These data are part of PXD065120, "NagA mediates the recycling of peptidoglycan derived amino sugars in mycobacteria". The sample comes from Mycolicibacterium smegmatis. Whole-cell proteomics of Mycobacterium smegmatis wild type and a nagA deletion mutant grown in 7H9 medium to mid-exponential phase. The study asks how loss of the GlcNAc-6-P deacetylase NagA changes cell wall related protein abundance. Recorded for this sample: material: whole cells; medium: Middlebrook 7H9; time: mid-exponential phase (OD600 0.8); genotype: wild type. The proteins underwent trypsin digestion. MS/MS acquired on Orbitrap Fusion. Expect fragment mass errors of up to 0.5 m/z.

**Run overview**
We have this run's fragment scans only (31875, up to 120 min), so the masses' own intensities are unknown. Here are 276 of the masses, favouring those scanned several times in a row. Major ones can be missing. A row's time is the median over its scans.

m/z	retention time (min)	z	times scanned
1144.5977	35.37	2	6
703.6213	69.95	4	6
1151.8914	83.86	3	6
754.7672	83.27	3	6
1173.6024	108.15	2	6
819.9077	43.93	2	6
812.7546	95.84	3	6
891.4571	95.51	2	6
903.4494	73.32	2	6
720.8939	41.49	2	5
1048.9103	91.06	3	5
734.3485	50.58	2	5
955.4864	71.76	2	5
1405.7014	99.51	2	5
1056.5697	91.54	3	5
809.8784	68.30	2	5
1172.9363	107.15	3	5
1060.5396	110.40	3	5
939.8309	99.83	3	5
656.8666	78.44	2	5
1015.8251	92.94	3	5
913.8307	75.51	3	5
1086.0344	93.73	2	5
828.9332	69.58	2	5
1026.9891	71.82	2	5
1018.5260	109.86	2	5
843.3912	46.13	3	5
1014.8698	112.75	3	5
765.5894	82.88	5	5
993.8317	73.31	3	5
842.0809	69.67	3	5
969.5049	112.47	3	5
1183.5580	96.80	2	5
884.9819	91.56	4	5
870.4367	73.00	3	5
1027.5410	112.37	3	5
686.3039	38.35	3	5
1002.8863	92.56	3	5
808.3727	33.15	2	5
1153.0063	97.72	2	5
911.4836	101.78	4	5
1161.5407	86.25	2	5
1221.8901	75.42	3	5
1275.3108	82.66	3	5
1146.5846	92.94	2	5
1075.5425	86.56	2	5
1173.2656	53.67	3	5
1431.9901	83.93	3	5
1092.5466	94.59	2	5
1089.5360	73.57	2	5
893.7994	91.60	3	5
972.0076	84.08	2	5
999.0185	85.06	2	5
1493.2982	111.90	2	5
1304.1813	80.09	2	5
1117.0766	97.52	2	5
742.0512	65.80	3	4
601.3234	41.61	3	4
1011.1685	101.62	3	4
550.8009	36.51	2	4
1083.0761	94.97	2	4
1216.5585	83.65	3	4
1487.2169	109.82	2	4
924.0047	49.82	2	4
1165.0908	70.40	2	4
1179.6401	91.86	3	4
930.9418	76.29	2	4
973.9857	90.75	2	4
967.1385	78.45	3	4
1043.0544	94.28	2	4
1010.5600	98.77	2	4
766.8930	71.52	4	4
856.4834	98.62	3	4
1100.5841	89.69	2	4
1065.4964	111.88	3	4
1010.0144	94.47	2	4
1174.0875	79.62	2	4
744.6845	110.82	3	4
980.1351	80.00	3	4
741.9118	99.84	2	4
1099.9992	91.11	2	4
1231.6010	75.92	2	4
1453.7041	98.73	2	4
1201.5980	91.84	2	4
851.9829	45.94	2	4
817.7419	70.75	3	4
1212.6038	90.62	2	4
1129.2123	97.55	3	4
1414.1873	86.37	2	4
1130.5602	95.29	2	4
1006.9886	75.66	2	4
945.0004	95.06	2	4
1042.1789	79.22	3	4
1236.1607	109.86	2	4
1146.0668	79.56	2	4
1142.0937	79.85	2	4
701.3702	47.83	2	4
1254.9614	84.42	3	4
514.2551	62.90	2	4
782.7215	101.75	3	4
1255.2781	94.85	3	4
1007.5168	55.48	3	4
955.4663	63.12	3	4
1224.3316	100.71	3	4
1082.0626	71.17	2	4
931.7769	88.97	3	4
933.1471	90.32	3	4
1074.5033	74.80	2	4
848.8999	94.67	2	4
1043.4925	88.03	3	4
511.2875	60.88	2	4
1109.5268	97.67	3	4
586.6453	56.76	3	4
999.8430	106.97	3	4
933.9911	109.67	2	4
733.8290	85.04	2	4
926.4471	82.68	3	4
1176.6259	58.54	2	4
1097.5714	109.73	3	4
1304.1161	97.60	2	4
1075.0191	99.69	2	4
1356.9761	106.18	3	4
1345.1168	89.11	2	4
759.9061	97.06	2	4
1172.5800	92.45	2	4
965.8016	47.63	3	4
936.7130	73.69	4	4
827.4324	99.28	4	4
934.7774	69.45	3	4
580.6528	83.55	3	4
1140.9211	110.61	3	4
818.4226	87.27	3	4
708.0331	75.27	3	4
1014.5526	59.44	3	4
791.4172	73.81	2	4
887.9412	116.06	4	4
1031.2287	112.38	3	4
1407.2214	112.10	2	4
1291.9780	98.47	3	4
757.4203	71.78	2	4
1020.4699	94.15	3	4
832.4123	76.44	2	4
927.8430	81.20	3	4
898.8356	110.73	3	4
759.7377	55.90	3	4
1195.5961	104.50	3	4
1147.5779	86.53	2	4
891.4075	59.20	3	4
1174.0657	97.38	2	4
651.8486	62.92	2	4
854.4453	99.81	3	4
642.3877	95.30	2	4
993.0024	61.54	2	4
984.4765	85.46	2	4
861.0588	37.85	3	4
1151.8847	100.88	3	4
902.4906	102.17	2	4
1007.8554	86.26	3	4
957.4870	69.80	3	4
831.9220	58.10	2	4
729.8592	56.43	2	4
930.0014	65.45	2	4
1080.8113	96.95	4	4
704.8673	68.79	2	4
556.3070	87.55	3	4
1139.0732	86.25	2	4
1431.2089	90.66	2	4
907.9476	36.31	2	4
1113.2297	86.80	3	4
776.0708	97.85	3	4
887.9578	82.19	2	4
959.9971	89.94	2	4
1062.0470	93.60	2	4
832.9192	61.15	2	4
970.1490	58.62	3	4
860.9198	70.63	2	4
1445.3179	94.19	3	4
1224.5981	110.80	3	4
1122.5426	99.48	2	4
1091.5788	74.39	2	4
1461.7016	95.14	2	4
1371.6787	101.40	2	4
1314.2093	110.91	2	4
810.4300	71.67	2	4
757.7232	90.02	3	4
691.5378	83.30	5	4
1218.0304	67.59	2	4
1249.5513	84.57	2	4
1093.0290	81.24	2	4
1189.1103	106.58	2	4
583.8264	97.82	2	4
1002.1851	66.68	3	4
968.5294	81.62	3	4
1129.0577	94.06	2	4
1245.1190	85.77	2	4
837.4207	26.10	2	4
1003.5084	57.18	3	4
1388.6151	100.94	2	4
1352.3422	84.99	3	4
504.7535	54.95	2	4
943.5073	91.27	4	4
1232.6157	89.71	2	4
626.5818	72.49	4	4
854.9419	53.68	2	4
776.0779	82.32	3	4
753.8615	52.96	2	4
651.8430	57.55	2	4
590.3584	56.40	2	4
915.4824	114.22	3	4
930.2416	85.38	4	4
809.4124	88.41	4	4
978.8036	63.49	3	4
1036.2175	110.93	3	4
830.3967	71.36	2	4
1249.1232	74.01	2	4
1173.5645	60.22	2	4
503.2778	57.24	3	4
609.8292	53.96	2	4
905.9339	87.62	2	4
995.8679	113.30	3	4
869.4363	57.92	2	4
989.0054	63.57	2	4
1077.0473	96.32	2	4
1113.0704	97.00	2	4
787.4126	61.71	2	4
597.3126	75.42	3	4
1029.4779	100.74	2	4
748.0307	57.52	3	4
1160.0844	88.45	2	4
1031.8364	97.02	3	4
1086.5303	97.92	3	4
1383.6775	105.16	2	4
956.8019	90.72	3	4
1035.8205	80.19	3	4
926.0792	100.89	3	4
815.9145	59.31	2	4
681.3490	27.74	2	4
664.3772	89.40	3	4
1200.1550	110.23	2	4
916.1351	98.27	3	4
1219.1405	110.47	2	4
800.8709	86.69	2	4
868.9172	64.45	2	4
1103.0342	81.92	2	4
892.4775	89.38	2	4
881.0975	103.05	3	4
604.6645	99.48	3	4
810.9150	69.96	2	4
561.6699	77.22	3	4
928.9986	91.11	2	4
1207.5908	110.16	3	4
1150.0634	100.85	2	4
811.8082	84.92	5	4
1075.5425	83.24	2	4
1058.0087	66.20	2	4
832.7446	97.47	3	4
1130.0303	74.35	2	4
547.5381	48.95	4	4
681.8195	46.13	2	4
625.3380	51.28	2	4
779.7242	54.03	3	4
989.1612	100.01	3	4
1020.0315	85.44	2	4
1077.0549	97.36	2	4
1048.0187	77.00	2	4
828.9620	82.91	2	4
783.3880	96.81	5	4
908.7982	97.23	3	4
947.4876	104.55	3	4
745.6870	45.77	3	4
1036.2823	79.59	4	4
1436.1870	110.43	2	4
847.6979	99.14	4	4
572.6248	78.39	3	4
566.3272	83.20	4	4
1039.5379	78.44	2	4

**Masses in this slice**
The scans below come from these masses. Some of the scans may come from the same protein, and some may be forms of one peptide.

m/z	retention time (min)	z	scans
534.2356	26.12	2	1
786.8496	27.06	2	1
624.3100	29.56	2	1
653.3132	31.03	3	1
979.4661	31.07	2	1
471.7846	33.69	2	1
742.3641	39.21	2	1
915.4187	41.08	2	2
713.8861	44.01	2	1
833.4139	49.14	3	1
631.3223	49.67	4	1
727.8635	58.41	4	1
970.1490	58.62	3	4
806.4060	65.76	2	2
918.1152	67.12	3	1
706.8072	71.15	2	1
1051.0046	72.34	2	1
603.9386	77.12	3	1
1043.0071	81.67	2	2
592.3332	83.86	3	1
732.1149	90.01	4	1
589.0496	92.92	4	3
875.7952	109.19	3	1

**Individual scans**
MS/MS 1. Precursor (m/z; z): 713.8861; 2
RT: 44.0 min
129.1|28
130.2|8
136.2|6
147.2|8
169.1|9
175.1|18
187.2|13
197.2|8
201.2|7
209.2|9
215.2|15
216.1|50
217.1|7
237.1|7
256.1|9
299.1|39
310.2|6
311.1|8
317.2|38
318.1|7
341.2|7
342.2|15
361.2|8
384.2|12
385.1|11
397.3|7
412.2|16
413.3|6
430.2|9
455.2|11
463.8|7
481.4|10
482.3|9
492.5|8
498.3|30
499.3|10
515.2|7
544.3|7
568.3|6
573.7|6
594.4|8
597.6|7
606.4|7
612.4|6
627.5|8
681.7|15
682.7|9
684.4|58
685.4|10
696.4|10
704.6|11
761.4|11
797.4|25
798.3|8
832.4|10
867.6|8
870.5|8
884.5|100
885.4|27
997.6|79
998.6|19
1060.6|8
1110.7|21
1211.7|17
Ion assignments: y1 +R (175.1); y3 +SV (361.2); y4 +H (498.3); y5 +E (627.5); y6 +G (684.4); y7 +I (797.4); y8 +S (884.5); y9 +L (997.6); y10 +L (1110.7); y11 +T (1211.7); y11++ (606.4); b2 +TN (216.1); b3 +T (317.2); b4 +L (430.2); y2-H2O (256.1); y4-NH3 (481.4); b3-H2O (299.1); b4-H2O (412.2); b6-H2O (612.4); y4 isotope (499.3); y6 isotope (685.4); y7 isotope (798.3); y8 isotope (885.4); y9 isotope (998.6)
Peptide call: TNTLLSIGEHSVR
P(correct): 0.99

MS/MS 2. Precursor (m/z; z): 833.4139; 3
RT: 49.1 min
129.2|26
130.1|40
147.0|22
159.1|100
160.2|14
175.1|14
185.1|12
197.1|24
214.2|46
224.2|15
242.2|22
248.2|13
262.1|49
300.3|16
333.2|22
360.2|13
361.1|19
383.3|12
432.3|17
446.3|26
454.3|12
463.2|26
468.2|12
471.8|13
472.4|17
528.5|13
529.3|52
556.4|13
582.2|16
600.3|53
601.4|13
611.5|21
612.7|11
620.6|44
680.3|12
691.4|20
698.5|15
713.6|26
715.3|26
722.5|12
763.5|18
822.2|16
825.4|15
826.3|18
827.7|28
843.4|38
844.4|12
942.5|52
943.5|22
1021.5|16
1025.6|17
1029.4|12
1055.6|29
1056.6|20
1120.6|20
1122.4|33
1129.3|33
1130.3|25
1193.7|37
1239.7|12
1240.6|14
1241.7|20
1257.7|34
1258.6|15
Ion assignments: y1 +K (147.0); y2 +T (248.2); y4 +SQ (463.2); y5 +H (600.3); y6 +D (715.3); y7 +Q (843.4); y8 +V (942.5); y8++ (471.8); y9 +L (1055.6); y9++ (528.5); y10 +W (1241.7); y13+++ +ESQ (529.3); y19++ (1129.3); b2 +QL (242.2); b11 (1257.7); b12++ +W (722.5); y1-NH3 (130.1); y4-NH3 (446.3); y7-H2O (825.4); b2-H2O (224.2); b10-H2O++ (556.4); a2 (214.2); prec-H2O+++ (827.7); imm. W (159.1); y5 isotope (601.4); y7 isotope (844.4); y8 isotope (943.5); y9 isotope (1056.6); b11 isotope (1258.6)
Peptide call: QLSIARDEESQWLVQDHSQTK
P(correct): 0.99

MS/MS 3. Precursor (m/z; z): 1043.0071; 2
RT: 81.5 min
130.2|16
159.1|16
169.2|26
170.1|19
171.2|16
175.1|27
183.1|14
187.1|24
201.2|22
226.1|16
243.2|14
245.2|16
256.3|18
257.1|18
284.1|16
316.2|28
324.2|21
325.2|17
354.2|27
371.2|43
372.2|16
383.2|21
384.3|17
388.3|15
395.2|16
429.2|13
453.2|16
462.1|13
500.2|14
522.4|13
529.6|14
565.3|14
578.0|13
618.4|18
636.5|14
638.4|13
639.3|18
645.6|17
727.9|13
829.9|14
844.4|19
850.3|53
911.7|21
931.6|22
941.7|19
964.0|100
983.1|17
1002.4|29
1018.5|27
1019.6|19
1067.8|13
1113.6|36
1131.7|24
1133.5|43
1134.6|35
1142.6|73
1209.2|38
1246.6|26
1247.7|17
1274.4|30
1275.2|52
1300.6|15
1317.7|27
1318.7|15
Ion assignments: y1 +R (175.1); y4 +AAA (388.3); y6 +MV (618.4); y8 +PE (844.4); y9 +S (931.6); y10 +S (1018.5); y11 +D (1133.5); y12 +L (1246.6); y13 +A (1317.7); b2 +WP (284.1); b6 (639.3); y4-NH3 (371.2); y13-NH3 (1300.6); a2 (256.3); y10 isotope (1019.6); y11 isotope (1134.6); y12 isotope (1247.7); y13 isotope (1318.7)
Peptide call: WPGAQVEALDSSPEMVAAAR
P(correct): 0.99

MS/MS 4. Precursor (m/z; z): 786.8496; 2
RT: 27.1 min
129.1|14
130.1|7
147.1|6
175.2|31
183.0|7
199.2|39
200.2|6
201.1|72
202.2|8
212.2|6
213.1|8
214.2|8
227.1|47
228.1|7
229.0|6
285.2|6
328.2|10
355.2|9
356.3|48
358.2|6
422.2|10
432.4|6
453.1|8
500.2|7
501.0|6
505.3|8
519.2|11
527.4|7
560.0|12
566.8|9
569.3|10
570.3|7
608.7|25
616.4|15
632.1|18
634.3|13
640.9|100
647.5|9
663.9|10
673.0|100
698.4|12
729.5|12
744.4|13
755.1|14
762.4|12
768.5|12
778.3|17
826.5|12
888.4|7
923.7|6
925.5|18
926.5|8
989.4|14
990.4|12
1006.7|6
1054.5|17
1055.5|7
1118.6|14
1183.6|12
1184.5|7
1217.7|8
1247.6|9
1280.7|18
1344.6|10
Ion assignments: y1 +K (147.1); y3 +M[+15.9949]K (422.2); y4 +M[+15.9949] (569.3); y5 +E (698.4); y6 +Q (826.5); y7 +Y (989.4); y8 +E (1118.6); y8++ (560.0); y9 +E (1247.6); y10 +P (1344.6); y10++ (673.0); y1-H2O (129.1); y10-H2O++ (663.9); b2-NH3 (212.2); b10-H2O (1280.7); a2 (201.1); b6-H2O or y11++ (729.5)
Peptide call: DLPEEYQEM[+15.9949]M[+15.9949]KK
P(correct): 0.99

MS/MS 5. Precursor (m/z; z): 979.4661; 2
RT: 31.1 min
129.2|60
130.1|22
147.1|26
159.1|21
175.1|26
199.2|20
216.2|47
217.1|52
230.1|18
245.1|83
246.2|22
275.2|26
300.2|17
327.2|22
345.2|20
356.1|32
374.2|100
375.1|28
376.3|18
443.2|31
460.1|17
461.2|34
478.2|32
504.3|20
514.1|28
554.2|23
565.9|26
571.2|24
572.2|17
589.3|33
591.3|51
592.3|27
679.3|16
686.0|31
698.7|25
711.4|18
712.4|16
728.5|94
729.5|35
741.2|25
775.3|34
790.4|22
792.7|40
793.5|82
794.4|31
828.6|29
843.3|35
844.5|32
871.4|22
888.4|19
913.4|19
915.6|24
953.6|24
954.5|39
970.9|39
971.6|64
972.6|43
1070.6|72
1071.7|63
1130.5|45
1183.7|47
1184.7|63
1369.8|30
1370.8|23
Ion assignments: y1 +K (147.1); y2 +K (275.2); y3 +T (376.3); y4 +Q (504.3); y5 +S (591.3); y6 +H (728.5); y8 +QD (971.6); y9 +V (1070.6); y10 +L (1183.7); y11 +W (1369.8); b2 +DE (245.1); b3 +E (374.2); b4 +S (461.2); b5 +Q (589.3); b6 +W (775.3); b7 +L (888.4); y1-H2O (129.2); y6-NH3 (711.4); y8-H2O (953.6); b3-H2O (356.1); b4-H2O (443.2); b5-H2O (571.2); b7-NH3 (871.4); a2 (217.1); prec-H2O++ (970.9); imm. W (159.1); b3 isotope (375.1); y6 isotope (729.5); y8 isotope (972.6); y11 isotope (1370.8)
Peptide call: DEESQWLVQDHSQTKK
P(correct): 0.99

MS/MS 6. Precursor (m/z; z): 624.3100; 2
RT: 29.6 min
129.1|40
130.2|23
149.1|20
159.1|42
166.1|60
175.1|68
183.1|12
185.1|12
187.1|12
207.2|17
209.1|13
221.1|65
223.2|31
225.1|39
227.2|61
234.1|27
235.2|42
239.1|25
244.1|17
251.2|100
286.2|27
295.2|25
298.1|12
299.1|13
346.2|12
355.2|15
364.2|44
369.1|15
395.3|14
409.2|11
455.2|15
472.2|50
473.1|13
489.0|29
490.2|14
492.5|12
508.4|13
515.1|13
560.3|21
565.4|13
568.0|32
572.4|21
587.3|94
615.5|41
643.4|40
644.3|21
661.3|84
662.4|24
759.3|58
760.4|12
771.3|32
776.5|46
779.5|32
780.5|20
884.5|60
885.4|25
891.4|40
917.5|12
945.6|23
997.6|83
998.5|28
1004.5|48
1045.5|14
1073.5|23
Ion assignments: y1 +R (175.1); y4 +AWQ (560.3); y5 +T (661.3); y6 +D (776.5); y7 +D (891.4); y8 +L (1004.5); b2 +SR (244.1); b4 +LD (472.2); b5 +D (587.3); b7 +TA (759.3); b8 +W (945.6); b9 +Q (1073.5); y2-NH3 (286.2); b2-NH3 (227.2); b4-NH3 (455.2); a8 (917.5); a9 (1045.5); prec-H2O++ (615.5); imm. W (159.1); b4 isotope (473.1); y5 isotope (662.4); b7 isotope (760.4)
Peptide call: SRLDDTAWQR
P(correct): 0.99

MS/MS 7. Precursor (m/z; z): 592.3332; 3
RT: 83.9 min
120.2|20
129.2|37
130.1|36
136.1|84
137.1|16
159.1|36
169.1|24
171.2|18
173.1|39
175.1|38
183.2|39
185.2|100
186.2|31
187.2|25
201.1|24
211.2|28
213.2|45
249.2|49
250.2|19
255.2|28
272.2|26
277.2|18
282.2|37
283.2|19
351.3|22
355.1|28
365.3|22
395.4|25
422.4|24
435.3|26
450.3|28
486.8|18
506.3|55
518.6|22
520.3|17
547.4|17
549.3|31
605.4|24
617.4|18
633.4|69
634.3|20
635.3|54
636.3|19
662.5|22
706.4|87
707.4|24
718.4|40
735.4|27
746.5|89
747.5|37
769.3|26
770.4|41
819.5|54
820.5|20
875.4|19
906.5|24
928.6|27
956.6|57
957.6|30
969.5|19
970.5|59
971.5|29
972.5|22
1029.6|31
Ion assignments: y1 +R (175.1); y2 +P (272.2); y3 +Y (435.3); y4 +A (506.3); y5 +E (635.3); y6 +A (706.4); y7 +L (819.5); y9 +PL (1029.6); b4 (520.3); b5 +I (633.4); b6 +I (746.5); b7++ +P (422.4); b8 +L (956.6); y2-NH3 (255.2); y5-H2O (617.4); a5 (605.4); imm. Y (136.1); b5 isotope (634.3); y5 isotope (636.3); y6 isotope (707.4); b6 isotope (747.5); y7 isotope (820.5); b8 isotope (957.6)
Peptide call: YREAIIPLLAEAYPR
P(correct): 0.99

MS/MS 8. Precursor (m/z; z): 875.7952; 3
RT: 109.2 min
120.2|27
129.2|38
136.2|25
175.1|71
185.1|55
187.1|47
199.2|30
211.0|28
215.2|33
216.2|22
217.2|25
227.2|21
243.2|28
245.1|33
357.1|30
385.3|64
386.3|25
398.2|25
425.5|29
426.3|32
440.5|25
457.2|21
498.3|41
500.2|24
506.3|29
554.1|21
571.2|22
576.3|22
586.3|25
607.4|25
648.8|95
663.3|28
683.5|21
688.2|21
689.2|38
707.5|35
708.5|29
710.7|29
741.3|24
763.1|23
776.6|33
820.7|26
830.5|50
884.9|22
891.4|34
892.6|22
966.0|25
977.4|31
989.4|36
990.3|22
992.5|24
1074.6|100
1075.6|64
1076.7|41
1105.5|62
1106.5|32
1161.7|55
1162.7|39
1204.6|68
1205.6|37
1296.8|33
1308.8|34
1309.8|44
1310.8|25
Ion assignments: y1 +R (175.1); y3 +PI (385.3); y4 +L (498.3); y6 +NA (683.5); y7 +F (830.5); y8 +F (977.4); y9 +P (1074.6); y10 +S (1161.7); y11 +F (1308.8); b7 (663.3); b9 +LD (891.4); b11 +VD (1105.5); b12 +V (1204.6); b15++ +IFS (776.6); b2-NH3 (199.2); imm. F (120.2); b9 isotope (892.6); y9 isotope (1075.6); b11 isotope (1106.5); y10 isotope (1162.7)
Peptide call: KSDFGGALDVDVIFSPFFNALPIR
P(correct): 0.99

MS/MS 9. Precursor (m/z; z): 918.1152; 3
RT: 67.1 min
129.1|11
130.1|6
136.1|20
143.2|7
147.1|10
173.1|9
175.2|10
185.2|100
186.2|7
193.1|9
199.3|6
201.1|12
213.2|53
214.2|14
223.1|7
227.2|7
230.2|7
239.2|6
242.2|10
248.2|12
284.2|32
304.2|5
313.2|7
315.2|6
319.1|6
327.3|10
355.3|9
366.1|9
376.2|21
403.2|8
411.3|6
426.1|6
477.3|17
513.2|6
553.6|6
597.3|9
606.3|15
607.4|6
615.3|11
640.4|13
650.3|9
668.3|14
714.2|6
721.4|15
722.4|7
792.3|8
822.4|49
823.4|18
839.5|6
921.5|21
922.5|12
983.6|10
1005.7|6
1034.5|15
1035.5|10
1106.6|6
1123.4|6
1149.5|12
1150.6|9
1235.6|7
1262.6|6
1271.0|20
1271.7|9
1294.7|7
Ion assignments: y1 +K (147.1); y2 +T (248.2); y3 +A (319.1); y4 +G (376.2); y5 +T (477.3); y5++ (239.2); y6 +E (606.3); y7 +D (721.4); y8 +T (822.4); y9 +V (921.5); y10 +L (1034.5); y11 +D (1149.5); y19++ (1005.7); y25++ (1271.0); b2 +IV (213.2); b3 +A (284.2); b4 +A (355.3); b5 +A (426.1); y1-H2O (129.1); y2-H2O (230.2); b14-H2O++ (668.3); a2 (185.2); imm. Y (136.1); y6 isotope (607.4); y7 isotope (722.4); y8 isotope (823.4); y9 isotope (922.5); y10 isotope (1035.5); y11 isotope (1150.6)
Peptide call: IVAAATESHPAFSASYDLVTDETGATK
P(correct): 0.99

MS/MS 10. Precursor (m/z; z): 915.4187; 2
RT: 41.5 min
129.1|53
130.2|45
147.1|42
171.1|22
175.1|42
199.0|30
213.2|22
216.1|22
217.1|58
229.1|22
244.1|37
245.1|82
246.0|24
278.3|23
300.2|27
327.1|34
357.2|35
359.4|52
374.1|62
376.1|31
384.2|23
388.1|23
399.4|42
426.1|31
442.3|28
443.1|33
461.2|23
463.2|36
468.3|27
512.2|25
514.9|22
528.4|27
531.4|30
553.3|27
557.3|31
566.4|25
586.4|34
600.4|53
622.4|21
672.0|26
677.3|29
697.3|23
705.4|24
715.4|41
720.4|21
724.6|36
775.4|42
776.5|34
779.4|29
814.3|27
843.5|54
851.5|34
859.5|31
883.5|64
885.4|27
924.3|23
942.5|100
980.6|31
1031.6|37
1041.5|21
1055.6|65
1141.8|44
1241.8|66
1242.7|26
Relative to scan 5, this peptide measures about 128.09 Da lighter. Recurring here: scan 5's b2, b3, b4, b6 and y1. Shifted by that mass: that scan's y4 to 376.1 (y3 here), y5 to 463.2 (y4 here), y6 to 600.4 (y5 here), y8 to 843.5 (y7 here), y9 to 942.5 (y8 here).
Ion assignments: y1 +K (147.1); y3 +QT (376.1); y4 +S (463.2); y5 +H (600.4); y6 +D (715.4); y7 +Q (843.5); y8 +V (942.5); y9 +L (1055.6); y9++ (528.4); y10 +W (1241.8); b2 +DE (245.1); b3 +E (374.1); b4 +S (461.2); b6 +QW (775.4); y1-H2O (129.1); y6-H2O (697.3); b4-H2O (443.1); a2 (217.1); y10 isotope (1242.7)
Peptide call: DEESQWLVQDHSQTK
P(correct): 0.99

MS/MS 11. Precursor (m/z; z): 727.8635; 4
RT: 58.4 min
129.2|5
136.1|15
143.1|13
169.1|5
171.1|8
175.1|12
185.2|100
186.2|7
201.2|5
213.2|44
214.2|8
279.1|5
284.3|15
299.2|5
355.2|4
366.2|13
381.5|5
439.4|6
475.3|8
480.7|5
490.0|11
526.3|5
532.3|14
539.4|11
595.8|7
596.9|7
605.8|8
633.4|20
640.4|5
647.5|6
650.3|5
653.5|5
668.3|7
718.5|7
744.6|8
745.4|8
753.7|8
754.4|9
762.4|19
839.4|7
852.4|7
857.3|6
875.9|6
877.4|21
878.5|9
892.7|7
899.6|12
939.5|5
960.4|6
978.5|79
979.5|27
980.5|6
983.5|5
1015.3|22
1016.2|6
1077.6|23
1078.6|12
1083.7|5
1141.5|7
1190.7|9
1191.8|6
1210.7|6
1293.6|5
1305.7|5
Against scan 9, this peptide measures about 156.10 Da heavier. The peaks in common include that scan's b2, b3 and b4. Moved by the same mass: scan 9's y3 to 475.3 (y4 here), y4 to 532.3 (y5 here), y5 to 633.4 (y6 here), y6 to 762.4 (y7 here), y7 to 877.4 (y8 here).
Ion assignments: y1 +R (175.1); y4 +ATK (475.3); y5 +G (532.3); y6 +T (633.4); y7 +E (762.4); y8 +D (877.4); y8++ (439.4); y9 +T (978.5); y9++ (490.0); y10 +V (1077.6); y10++ (539.4); y11 +L (1190.7); y11++ (595.8); y12 +D (1305.7); y12++ (653.5); y19++ (1015.3); y20++ +H (1083.7); y26+++ (899.6); b2 +IV (213.2); b3 +A (284.3); b4 +A (355.2); y7-NH3 (745.4); b14-H2O++ (668.3); a2 (185.2); imm. Y (136.1); y8 isotope (878.5); y9 isotope (979.5); y10 isotope (1078.6)
Peptide call: IVAAATESHPAFSASYDLVTDETGATKR
P(correct): 0.99

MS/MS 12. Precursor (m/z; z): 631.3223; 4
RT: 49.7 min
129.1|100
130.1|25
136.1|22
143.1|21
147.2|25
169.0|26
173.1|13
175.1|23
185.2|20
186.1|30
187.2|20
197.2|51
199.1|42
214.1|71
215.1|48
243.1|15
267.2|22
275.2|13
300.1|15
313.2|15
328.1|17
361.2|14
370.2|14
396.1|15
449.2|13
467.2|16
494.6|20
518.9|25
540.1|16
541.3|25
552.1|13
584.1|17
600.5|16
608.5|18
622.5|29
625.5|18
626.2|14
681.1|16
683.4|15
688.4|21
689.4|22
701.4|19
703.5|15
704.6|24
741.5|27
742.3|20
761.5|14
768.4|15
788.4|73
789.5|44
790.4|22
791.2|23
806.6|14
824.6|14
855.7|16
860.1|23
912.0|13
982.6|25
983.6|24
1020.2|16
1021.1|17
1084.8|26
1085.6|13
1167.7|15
Ion assignments: y1 +K (147.2); y3 +GA (275.2); y5 +HE (541.3); y6 +F (688.4); y11+++ (449.2); y12++ +H (741.5); y14++ +VE (855.7); y15++ +L (912.0); y17++ +DT (1020.2); y18++ +E (1084.8); b5++ (300.1); y1-H2O (129.1); b4-NH3 (467.2); b6-NH3 (683.4); a2 (214.1); y10++ or y15+++ (608.5); imm. Y (136.1)
Peptide call: KIIEDTLVEHELNYHFHEGAK
P(correct): 0.99

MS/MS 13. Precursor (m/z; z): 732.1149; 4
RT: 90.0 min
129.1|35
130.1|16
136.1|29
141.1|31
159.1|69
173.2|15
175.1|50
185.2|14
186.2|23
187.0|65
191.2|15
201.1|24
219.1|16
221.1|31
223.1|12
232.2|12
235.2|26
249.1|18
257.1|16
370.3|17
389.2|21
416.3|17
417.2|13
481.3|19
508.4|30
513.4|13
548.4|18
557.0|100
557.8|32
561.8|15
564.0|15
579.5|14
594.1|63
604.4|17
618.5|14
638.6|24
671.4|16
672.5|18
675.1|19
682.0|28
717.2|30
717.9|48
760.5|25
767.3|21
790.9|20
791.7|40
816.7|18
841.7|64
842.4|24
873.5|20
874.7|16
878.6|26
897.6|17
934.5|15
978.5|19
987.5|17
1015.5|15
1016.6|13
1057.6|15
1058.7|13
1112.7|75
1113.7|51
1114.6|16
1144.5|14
Ion assignments: y1 +R (175.1); y3 +LK (416.3); y6 +FWE (878.6); y7 +H (1015.5); y7++ (508.4); y8 +P (1112.7); y8++ (557.0); y9++ +Y (638.6); y10++ +S (682.0); y12++ +FA (790.9); y13++ +T (841.7); y15++ +SV (934.5); b2 +GE (187.0); b10 (1057.6); b11 +S (1144.5); b16-H2O++ (816.7); imm. Y (136.1); imm. W (159.1); b10 isotope (1058.7); y8 isotope (1113.7)
Peptide call: GEEAGKLWDASVTFASYPHFWELKR via the M+1 peak
P(correct): 0.99

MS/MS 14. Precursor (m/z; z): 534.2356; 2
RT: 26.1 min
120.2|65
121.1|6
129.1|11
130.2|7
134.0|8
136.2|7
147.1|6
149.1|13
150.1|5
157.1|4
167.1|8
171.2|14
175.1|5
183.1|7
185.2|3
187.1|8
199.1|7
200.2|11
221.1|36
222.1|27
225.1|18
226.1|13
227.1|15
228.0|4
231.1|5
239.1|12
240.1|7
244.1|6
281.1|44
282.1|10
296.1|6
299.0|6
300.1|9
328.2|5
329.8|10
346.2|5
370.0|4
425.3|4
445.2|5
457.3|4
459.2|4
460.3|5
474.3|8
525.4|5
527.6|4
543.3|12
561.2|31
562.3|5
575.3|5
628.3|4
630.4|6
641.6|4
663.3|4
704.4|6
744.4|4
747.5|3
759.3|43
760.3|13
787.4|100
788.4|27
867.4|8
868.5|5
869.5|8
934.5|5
Ion assignments: y1 +D (134.0); y2 +F (281.1); b2 +SR (244.1); b4 +TE (474.3); b5 +S (561.2); b6++ +P (329.8); b7 +E (787.4); b8 +F (934.5); b2-NH3 (227.1); b3-NH3 (328.2); b4-NH3 (457.3); b5-H2O (543.3); a6 (630.4); a7 (759.3); prec-H2O++ (525.4); imm. F (120.2); b5 isotope (562.3); b7 isotope (788.4)
Peptide call: SRTESPEFD
P(correct): 0.99

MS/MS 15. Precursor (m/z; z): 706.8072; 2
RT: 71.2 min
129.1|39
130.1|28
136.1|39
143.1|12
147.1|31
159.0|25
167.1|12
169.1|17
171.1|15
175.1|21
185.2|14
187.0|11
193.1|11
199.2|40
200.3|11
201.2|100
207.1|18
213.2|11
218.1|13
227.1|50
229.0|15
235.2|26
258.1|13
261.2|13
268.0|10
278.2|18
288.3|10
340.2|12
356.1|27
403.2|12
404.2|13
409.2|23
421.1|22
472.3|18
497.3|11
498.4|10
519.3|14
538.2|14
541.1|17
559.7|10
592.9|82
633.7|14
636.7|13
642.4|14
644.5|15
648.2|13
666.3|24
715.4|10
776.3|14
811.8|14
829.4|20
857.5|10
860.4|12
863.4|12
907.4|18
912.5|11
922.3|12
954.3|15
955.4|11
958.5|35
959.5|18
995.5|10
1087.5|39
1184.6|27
Compared with scan 4, the neutral mass is about 160.08 Da lighter. The peaks in common include scan 4's y1. Shifted by that mass: that scan's y4 to 409.2 (y3 here), y5 to 538.2 (y4 here), y6 to 666.3 (y5 here), y7 to 829.4 (y6 here), y8 to 958.5 (y7 here).
Ion assignments: y1 +K (147.1); y2 +M (278.2); y3 +M (409.2); y4 +E (538.2); y5 +Q (666.3); y6 +Y (829.4); y7 +E (958.5); y8 +E (1087.5); y9 +P (1184.6); y9++ (592.9); b2 +DL (229.0); y1-H2O (129.1); y2-NH3 (261.2); b7-H2O (857.5); a2 (201.2); imm. Y (136.1); y7 isotope (959.5)
Peptide call: DLPEEYQEMMK
P(correct): 0.99

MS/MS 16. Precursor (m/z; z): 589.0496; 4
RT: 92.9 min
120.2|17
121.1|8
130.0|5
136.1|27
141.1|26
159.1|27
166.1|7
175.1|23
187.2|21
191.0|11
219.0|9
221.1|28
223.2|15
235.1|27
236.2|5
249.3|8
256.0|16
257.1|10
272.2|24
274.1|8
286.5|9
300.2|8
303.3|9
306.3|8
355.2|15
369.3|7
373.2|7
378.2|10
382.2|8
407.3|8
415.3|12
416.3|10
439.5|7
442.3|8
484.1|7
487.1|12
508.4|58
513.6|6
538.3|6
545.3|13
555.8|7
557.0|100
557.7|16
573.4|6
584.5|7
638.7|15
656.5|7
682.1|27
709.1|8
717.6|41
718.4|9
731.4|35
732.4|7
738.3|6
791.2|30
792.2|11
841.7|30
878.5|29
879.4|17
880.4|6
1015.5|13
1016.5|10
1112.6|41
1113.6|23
Ion assignments: y1 +R (175.1); y2 +K (303.3); y4 +EL (545.3); y5 +W (731.4); y6 +F (878.5); y7 +H (1015.5); y7++ (508.4); y8 +P (1112.6); y8++ (557.0); y9++ +Y (638.7); y10++ +S (682.1); y11++ +A (717.6); y12++ +F (791.2); y13++ +T (841.7); b2 +LW (300.2); b3 +D (415.3); b5 +AS (573.4); b13++ (738.3); a2 (272.2); imm. F (120.2); imm. Y (136.1); imm. W (159.1); y5 isotope (732.4); y6 isotope (879.4); y7 isotope (1016.5); y8 isotope (1113.6)
Peptide call: LWDASVTFASYPHFWELKR
P(correct): 0.99

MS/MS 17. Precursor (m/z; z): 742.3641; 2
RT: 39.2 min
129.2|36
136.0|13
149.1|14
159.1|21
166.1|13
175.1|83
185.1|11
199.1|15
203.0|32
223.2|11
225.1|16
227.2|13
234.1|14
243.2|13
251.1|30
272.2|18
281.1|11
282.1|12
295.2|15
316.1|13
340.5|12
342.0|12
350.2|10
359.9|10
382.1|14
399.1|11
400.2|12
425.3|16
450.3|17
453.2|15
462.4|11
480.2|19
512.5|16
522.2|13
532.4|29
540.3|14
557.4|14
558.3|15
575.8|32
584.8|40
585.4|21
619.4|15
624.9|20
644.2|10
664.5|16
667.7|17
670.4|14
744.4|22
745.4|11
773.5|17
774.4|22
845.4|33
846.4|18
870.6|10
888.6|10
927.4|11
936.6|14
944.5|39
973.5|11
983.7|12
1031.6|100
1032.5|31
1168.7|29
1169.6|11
Ion assignments: y4 (532.4); y6 +PD (744.4); y7 +T (845.4); y8 +V (944.5); y9 +S (1031.6); y10 +H (1168.7); y10++ (584.8); b2 +MA (203.0); b3 +L (316.1); b4 +H (453.2); b5 +S (540.3); y2-H2O (272.2); y10-H2O++ (575.8); b2-H2O (185.1); b5-H2O (522.2); a4 (425.3); a2 or y1 (175.1); y6 isotope (745.4); y7 isotope (846.4); y9 isotope (1032.5); y10 isotope (1169.6)
Peptide call: MALHSVTPDEIDR
P(correct): 0.99

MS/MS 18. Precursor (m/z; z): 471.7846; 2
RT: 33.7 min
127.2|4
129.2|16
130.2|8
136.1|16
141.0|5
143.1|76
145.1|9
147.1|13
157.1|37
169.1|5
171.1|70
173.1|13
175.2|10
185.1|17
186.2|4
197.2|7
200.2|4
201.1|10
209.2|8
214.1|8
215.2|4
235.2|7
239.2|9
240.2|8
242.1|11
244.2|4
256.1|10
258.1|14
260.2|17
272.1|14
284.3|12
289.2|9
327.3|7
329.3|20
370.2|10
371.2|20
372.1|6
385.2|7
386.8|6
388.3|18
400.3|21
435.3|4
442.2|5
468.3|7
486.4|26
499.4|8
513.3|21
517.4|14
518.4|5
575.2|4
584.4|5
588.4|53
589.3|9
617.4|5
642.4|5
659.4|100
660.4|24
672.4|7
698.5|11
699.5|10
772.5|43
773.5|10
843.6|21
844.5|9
Ion assignments: y1 +K (147.1); y2 +L (260.2); y3 +Q (388.3); y4 +E (517.4); y5 +A (588.4); y6 +A (659.4); y7 +I (772.5); y7++ (386.8); y8 +A (843.6); b2 +VA (171.1); b3 +I (284.3); y1-H2O (129.2); y2-H2O (242.1); y3-H2O (370.2); y3-NH3 (371.2); y4-H2O (499.4); y6-NH3 (642.4); a2 (143.1); a3 (256.1); a4 (327.3); y3-NH3 isotope (372.1); y4 isotope (518.4); y5 isotope (589.3); y6 isotope (660.4); y7 isotope (773.5); y8 isotope (844.5)
Peptide call: VAIAAEQLK
P(correct): 0.99

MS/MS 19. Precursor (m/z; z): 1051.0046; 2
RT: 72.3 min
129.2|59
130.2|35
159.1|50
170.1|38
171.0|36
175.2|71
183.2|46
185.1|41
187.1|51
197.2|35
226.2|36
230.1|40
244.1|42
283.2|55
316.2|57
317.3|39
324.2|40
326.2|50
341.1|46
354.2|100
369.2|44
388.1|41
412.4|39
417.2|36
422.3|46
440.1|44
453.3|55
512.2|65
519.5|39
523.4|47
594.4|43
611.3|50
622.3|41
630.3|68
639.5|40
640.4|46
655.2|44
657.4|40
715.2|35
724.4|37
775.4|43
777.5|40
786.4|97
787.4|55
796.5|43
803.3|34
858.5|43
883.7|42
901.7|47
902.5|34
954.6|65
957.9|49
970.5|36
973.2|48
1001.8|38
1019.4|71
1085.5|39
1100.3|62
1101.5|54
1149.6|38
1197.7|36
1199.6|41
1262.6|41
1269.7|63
Compared with scan 3, the neutral mass is about 15.99 Da heavier. The peaks in common include scan 3's b6, y1 and y4. Shifted by that mass: scan 3's y11 to 1149.6, y12 to 1262.6.
Ion assignments: y1 +R (175.2); y4 +AAA (388.1); y11 (1149.6); y12 +L (1262.6); y19++ (957.9); b3 +WPG (341.1); b4 +A (412.4); b6 +QV (639.5); b6-NH3 (622.3)
Peptide call: WPGAQVEALDSSPEM[+15.9949]VAAAR
P(correct): 0.90

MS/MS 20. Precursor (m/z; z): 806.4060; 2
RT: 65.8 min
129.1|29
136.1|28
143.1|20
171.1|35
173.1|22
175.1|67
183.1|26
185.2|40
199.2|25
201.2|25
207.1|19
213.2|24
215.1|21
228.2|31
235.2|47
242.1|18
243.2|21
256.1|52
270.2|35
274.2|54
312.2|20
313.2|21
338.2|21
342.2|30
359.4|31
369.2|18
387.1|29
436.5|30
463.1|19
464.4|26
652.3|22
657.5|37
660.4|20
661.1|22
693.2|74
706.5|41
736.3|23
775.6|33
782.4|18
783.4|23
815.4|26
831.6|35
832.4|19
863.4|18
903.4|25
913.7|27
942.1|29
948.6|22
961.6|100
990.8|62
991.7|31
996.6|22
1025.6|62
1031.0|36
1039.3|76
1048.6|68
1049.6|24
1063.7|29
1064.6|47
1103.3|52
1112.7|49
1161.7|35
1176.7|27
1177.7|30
Ion assignments: y1 +R (175.1); y6 (652.3); y7 +Y (815.4); y9 +PL (1025.6); y10 +S (1112.7); b3 +GSE (274.2); b4 +I (387.1); b3-H2O (256.1); b4-H2O (369.2); imm. Y (136.1)
Peptide call: GSEILSPLYTAM[+15.9949]GTR
P(correct): 0.99

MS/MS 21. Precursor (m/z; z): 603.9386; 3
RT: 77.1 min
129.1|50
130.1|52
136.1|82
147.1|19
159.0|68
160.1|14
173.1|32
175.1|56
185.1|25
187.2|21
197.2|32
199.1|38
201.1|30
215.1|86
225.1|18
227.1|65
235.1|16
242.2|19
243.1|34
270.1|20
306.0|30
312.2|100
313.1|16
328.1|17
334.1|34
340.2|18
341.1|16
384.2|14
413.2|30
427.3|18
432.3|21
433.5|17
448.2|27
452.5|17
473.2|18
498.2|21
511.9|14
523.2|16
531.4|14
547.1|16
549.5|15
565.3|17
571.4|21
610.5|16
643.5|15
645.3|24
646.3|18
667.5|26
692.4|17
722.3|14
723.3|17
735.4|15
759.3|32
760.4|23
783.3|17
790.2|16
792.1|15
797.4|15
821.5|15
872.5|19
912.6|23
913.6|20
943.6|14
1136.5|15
Ion assignments: y1 +R (175.1); y2 +H (312.2); y3 +D (427.3); y4 +A (498.2); y5 +F (645.3); y6 +N (759.3); y7 +L (872.5); y9 +TY (1136.5); b2 +M[+15.9949]W (334.1); b3 +N (448.2); b11++ (692.4); a2 (306.0); imm. Y (136.1); imm. W (159.0)
Peptide call: M[+15.9949]WNPETYLNFADHR
P(correct): 0.99

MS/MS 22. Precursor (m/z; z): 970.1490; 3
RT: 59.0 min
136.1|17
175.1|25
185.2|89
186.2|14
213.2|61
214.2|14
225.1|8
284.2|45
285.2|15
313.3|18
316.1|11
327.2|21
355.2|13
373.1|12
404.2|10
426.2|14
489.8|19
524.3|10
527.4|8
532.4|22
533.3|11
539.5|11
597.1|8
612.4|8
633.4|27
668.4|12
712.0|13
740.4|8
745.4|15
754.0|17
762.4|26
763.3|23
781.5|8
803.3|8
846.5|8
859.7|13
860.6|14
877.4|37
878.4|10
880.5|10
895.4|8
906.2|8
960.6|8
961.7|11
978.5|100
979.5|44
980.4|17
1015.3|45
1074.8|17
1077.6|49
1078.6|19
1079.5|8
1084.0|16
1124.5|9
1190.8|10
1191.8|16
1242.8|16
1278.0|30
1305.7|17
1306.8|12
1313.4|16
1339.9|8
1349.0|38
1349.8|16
The same neutral mass as scan 11, in a different charge state. Recurring here: scan 11's y7, y8, y9, y10, y10++, y11, y12 and y19++.
Ion assignments: y1 +R (175.1); y3 +TK (404.2); y5 +GA (532.4); y6 +T (633.4); y7 +E (762.4); y8 +D (877.4); y9 +T (978.5); y10 +V (1077.6); y10++ (539.5); y11 +L (1190.8); y12 +D (1305.7); y19++ (1015.3); y22++ +ESH (1191.8); y24++ +AT (1278.0); y25++ +A (1313.4); y26++ +A (1349.0); b2 +IV (213.2); b3 +A (284.2); b4 +A (355.2); b5 +A (426.2); b6 +T (527.4); b9 +ESH (880.5); y7-NH3 (745.4); y26-H2O++ (1339.9); b14-H2O++ (668.4); b15-H2O++ (712.0); a2 (185.2); a4 (327.2); imm. Y (136.1); y8 isotope (878.4); y9 isotope (979.5); y10 isotope (1078.6); y12 isotope (1306.8)
Peptide call: IVAAATESHPAFSASYDLVTDETGATKR
P(correct): 0.99

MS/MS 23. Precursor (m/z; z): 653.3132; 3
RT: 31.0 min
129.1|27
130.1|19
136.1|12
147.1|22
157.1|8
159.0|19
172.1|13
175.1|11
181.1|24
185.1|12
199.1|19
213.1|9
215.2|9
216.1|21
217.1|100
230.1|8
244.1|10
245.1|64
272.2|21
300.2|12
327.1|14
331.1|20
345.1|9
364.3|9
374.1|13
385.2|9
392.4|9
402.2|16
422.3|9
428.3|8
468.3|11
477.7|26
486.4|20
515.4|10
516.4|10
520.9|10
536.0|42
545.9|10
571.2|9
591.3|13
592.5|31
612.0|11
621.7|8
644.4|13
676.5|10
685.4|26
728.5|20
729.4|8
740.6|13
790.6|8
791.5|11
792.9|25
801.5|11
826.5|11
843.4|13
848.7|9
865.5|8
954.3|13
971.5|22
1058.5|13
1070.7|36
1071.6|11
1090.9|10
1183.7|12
The same neutral mass as scan 5, in a different charge state and at about the same time. Shared peaks include scan 5's b2, b3, y1, y5, y6, y8, y9 and y10.
Ion assignments: y1 +K (147.1); y5 (591.3); y6 +H (728.5); y7 +D (843.4); y7++ (422.3); y8 +Q (971.5); y9 +V (1070.7); y9++ (536.0); y10 +L (1183.7); y10++ (592.5); y11++ +W (685.4); y13++ +SQ (792.9); b2 +DE (245.1); b3 +E (374.1); a2 (217.1); imm. W (159.0); y6 isotope (729.4); y9 isotope (1071.6)
Peptide call: DEESQWLVQDHSQTKK
P(correct): 0.99

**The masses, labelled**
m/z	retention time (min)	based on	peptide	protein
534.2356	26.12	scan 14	SRTESPEFD	Uncharacterized protein (A0R1B1)
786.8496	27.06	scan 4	DLPEEYQEM[+15.9949]M[+15.9949]KK	Uncharacterized protein (A0R1B1)
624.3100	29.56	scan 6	SRLDDTAWQR	tam
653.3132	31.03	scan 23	DEESQWLVQDHSQTKK	Glycolipid-binding domain-containing protein (I7FUL5)
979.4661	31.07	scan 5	DEESQWLVQDHSQTKK	Glycolipid-binding domain-containing protein (I7FUL5)
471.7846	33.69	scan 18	VAIAAEQLK	Uncharacterized protein (A0R1B1)
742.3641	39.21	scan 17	MALHSVTPDEIDR	Histidine kinase (A0QQZ9)
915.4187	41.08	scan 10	DEESQWLVQDHSQTK	Glycolipid-binding domain-containing protein (I7FUL5)
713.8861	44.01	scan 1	TNTLLSIGEHSVR	Histidine kinase (A0QQZ9)
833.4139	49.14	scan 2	QLSIARDEESQWLVQDHSQTK	Glycolipid-binding domain-containing protein (I7FUL5)
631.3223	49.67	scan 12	KIIEDTLVEHELNYHFHEGAK	Histidine kinase (A0QQZ9)
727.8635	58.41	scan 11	IVAAATESHPAFSASYDLVTDETGATKR	Glycolipid-binding domain-containing protein (I7FUL5)
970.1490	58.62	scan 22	IVAAATESHPAFSASYDLVTDETGATKR	Glycolipid-binding domain-containing protein (I7FUL5)
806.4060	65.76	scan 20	GSEILSPLYTAM[+15.9949]GTR	Uncharacterized protein (A0R1B1)
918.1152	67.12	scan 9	IVAAATESHPAFSASYDLVTDETGATK	Glycolipid-binding domain-containing protein (I7FUL5)
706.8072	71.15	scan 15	DLPEEYQEMMK	Uncharacterized protein (A0R1B1)
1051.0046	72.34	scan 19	WPGAQVEALDSSPEM[+15.9949]VAAAR	tam
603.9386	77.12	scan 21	M[+15.9949]WNPETYLNFADHR	tam
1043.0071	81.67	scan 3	WPGAQVEALDSSPEMVAAAR	tam
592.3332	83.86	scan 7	YREAIIPLLAEAYPR	tam
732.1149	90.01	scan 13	GEEAGKLWDASVTFASYPHFWELKR via the M+1 peak	Uncharacterized protein (A0R1B1)
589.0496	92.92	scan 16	LWDASVTFASYPHFWELKR	Uncharacterized protein (A0R1B1)
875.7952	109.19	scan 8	KSDFGGALDVDVIFSPFFNALPIR	Glycolipid-binding domain-containing protein (I7FUL5)

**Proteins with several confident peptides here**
- Scans 1, 12 and 17: 3 peptides of Histidine kinase (MSMEG_0934, A0QQZ9). These scans cover residues 5-25, 43-55 and 101-113 of its 165 residues.
- Scans 2, 5, 8, 9, 10, 11, 22 and 23: 6 peptides of Glycolipid-binding domain-containing protein (MSMEI_6164, I7FUL5). These scans cover residues 48-75 and 88-132 of its 200 residues.
- Scans 3, 6, 7, 19 and 21: 4 peptides of Trans-aconitate 2-methyltransferase (tam, I7G3M9). These scans cover residues 1-14, 51-70 and 210-234 of its 254 residues.
- Scans 4, 13, 14, 15, 16, 18 and 20: 7 peptides of Uncharacterized protein (MSMEG_4688, A0R1B1). These scans cover residues 51-62, 69-92 and 169-202 of its 202 residues.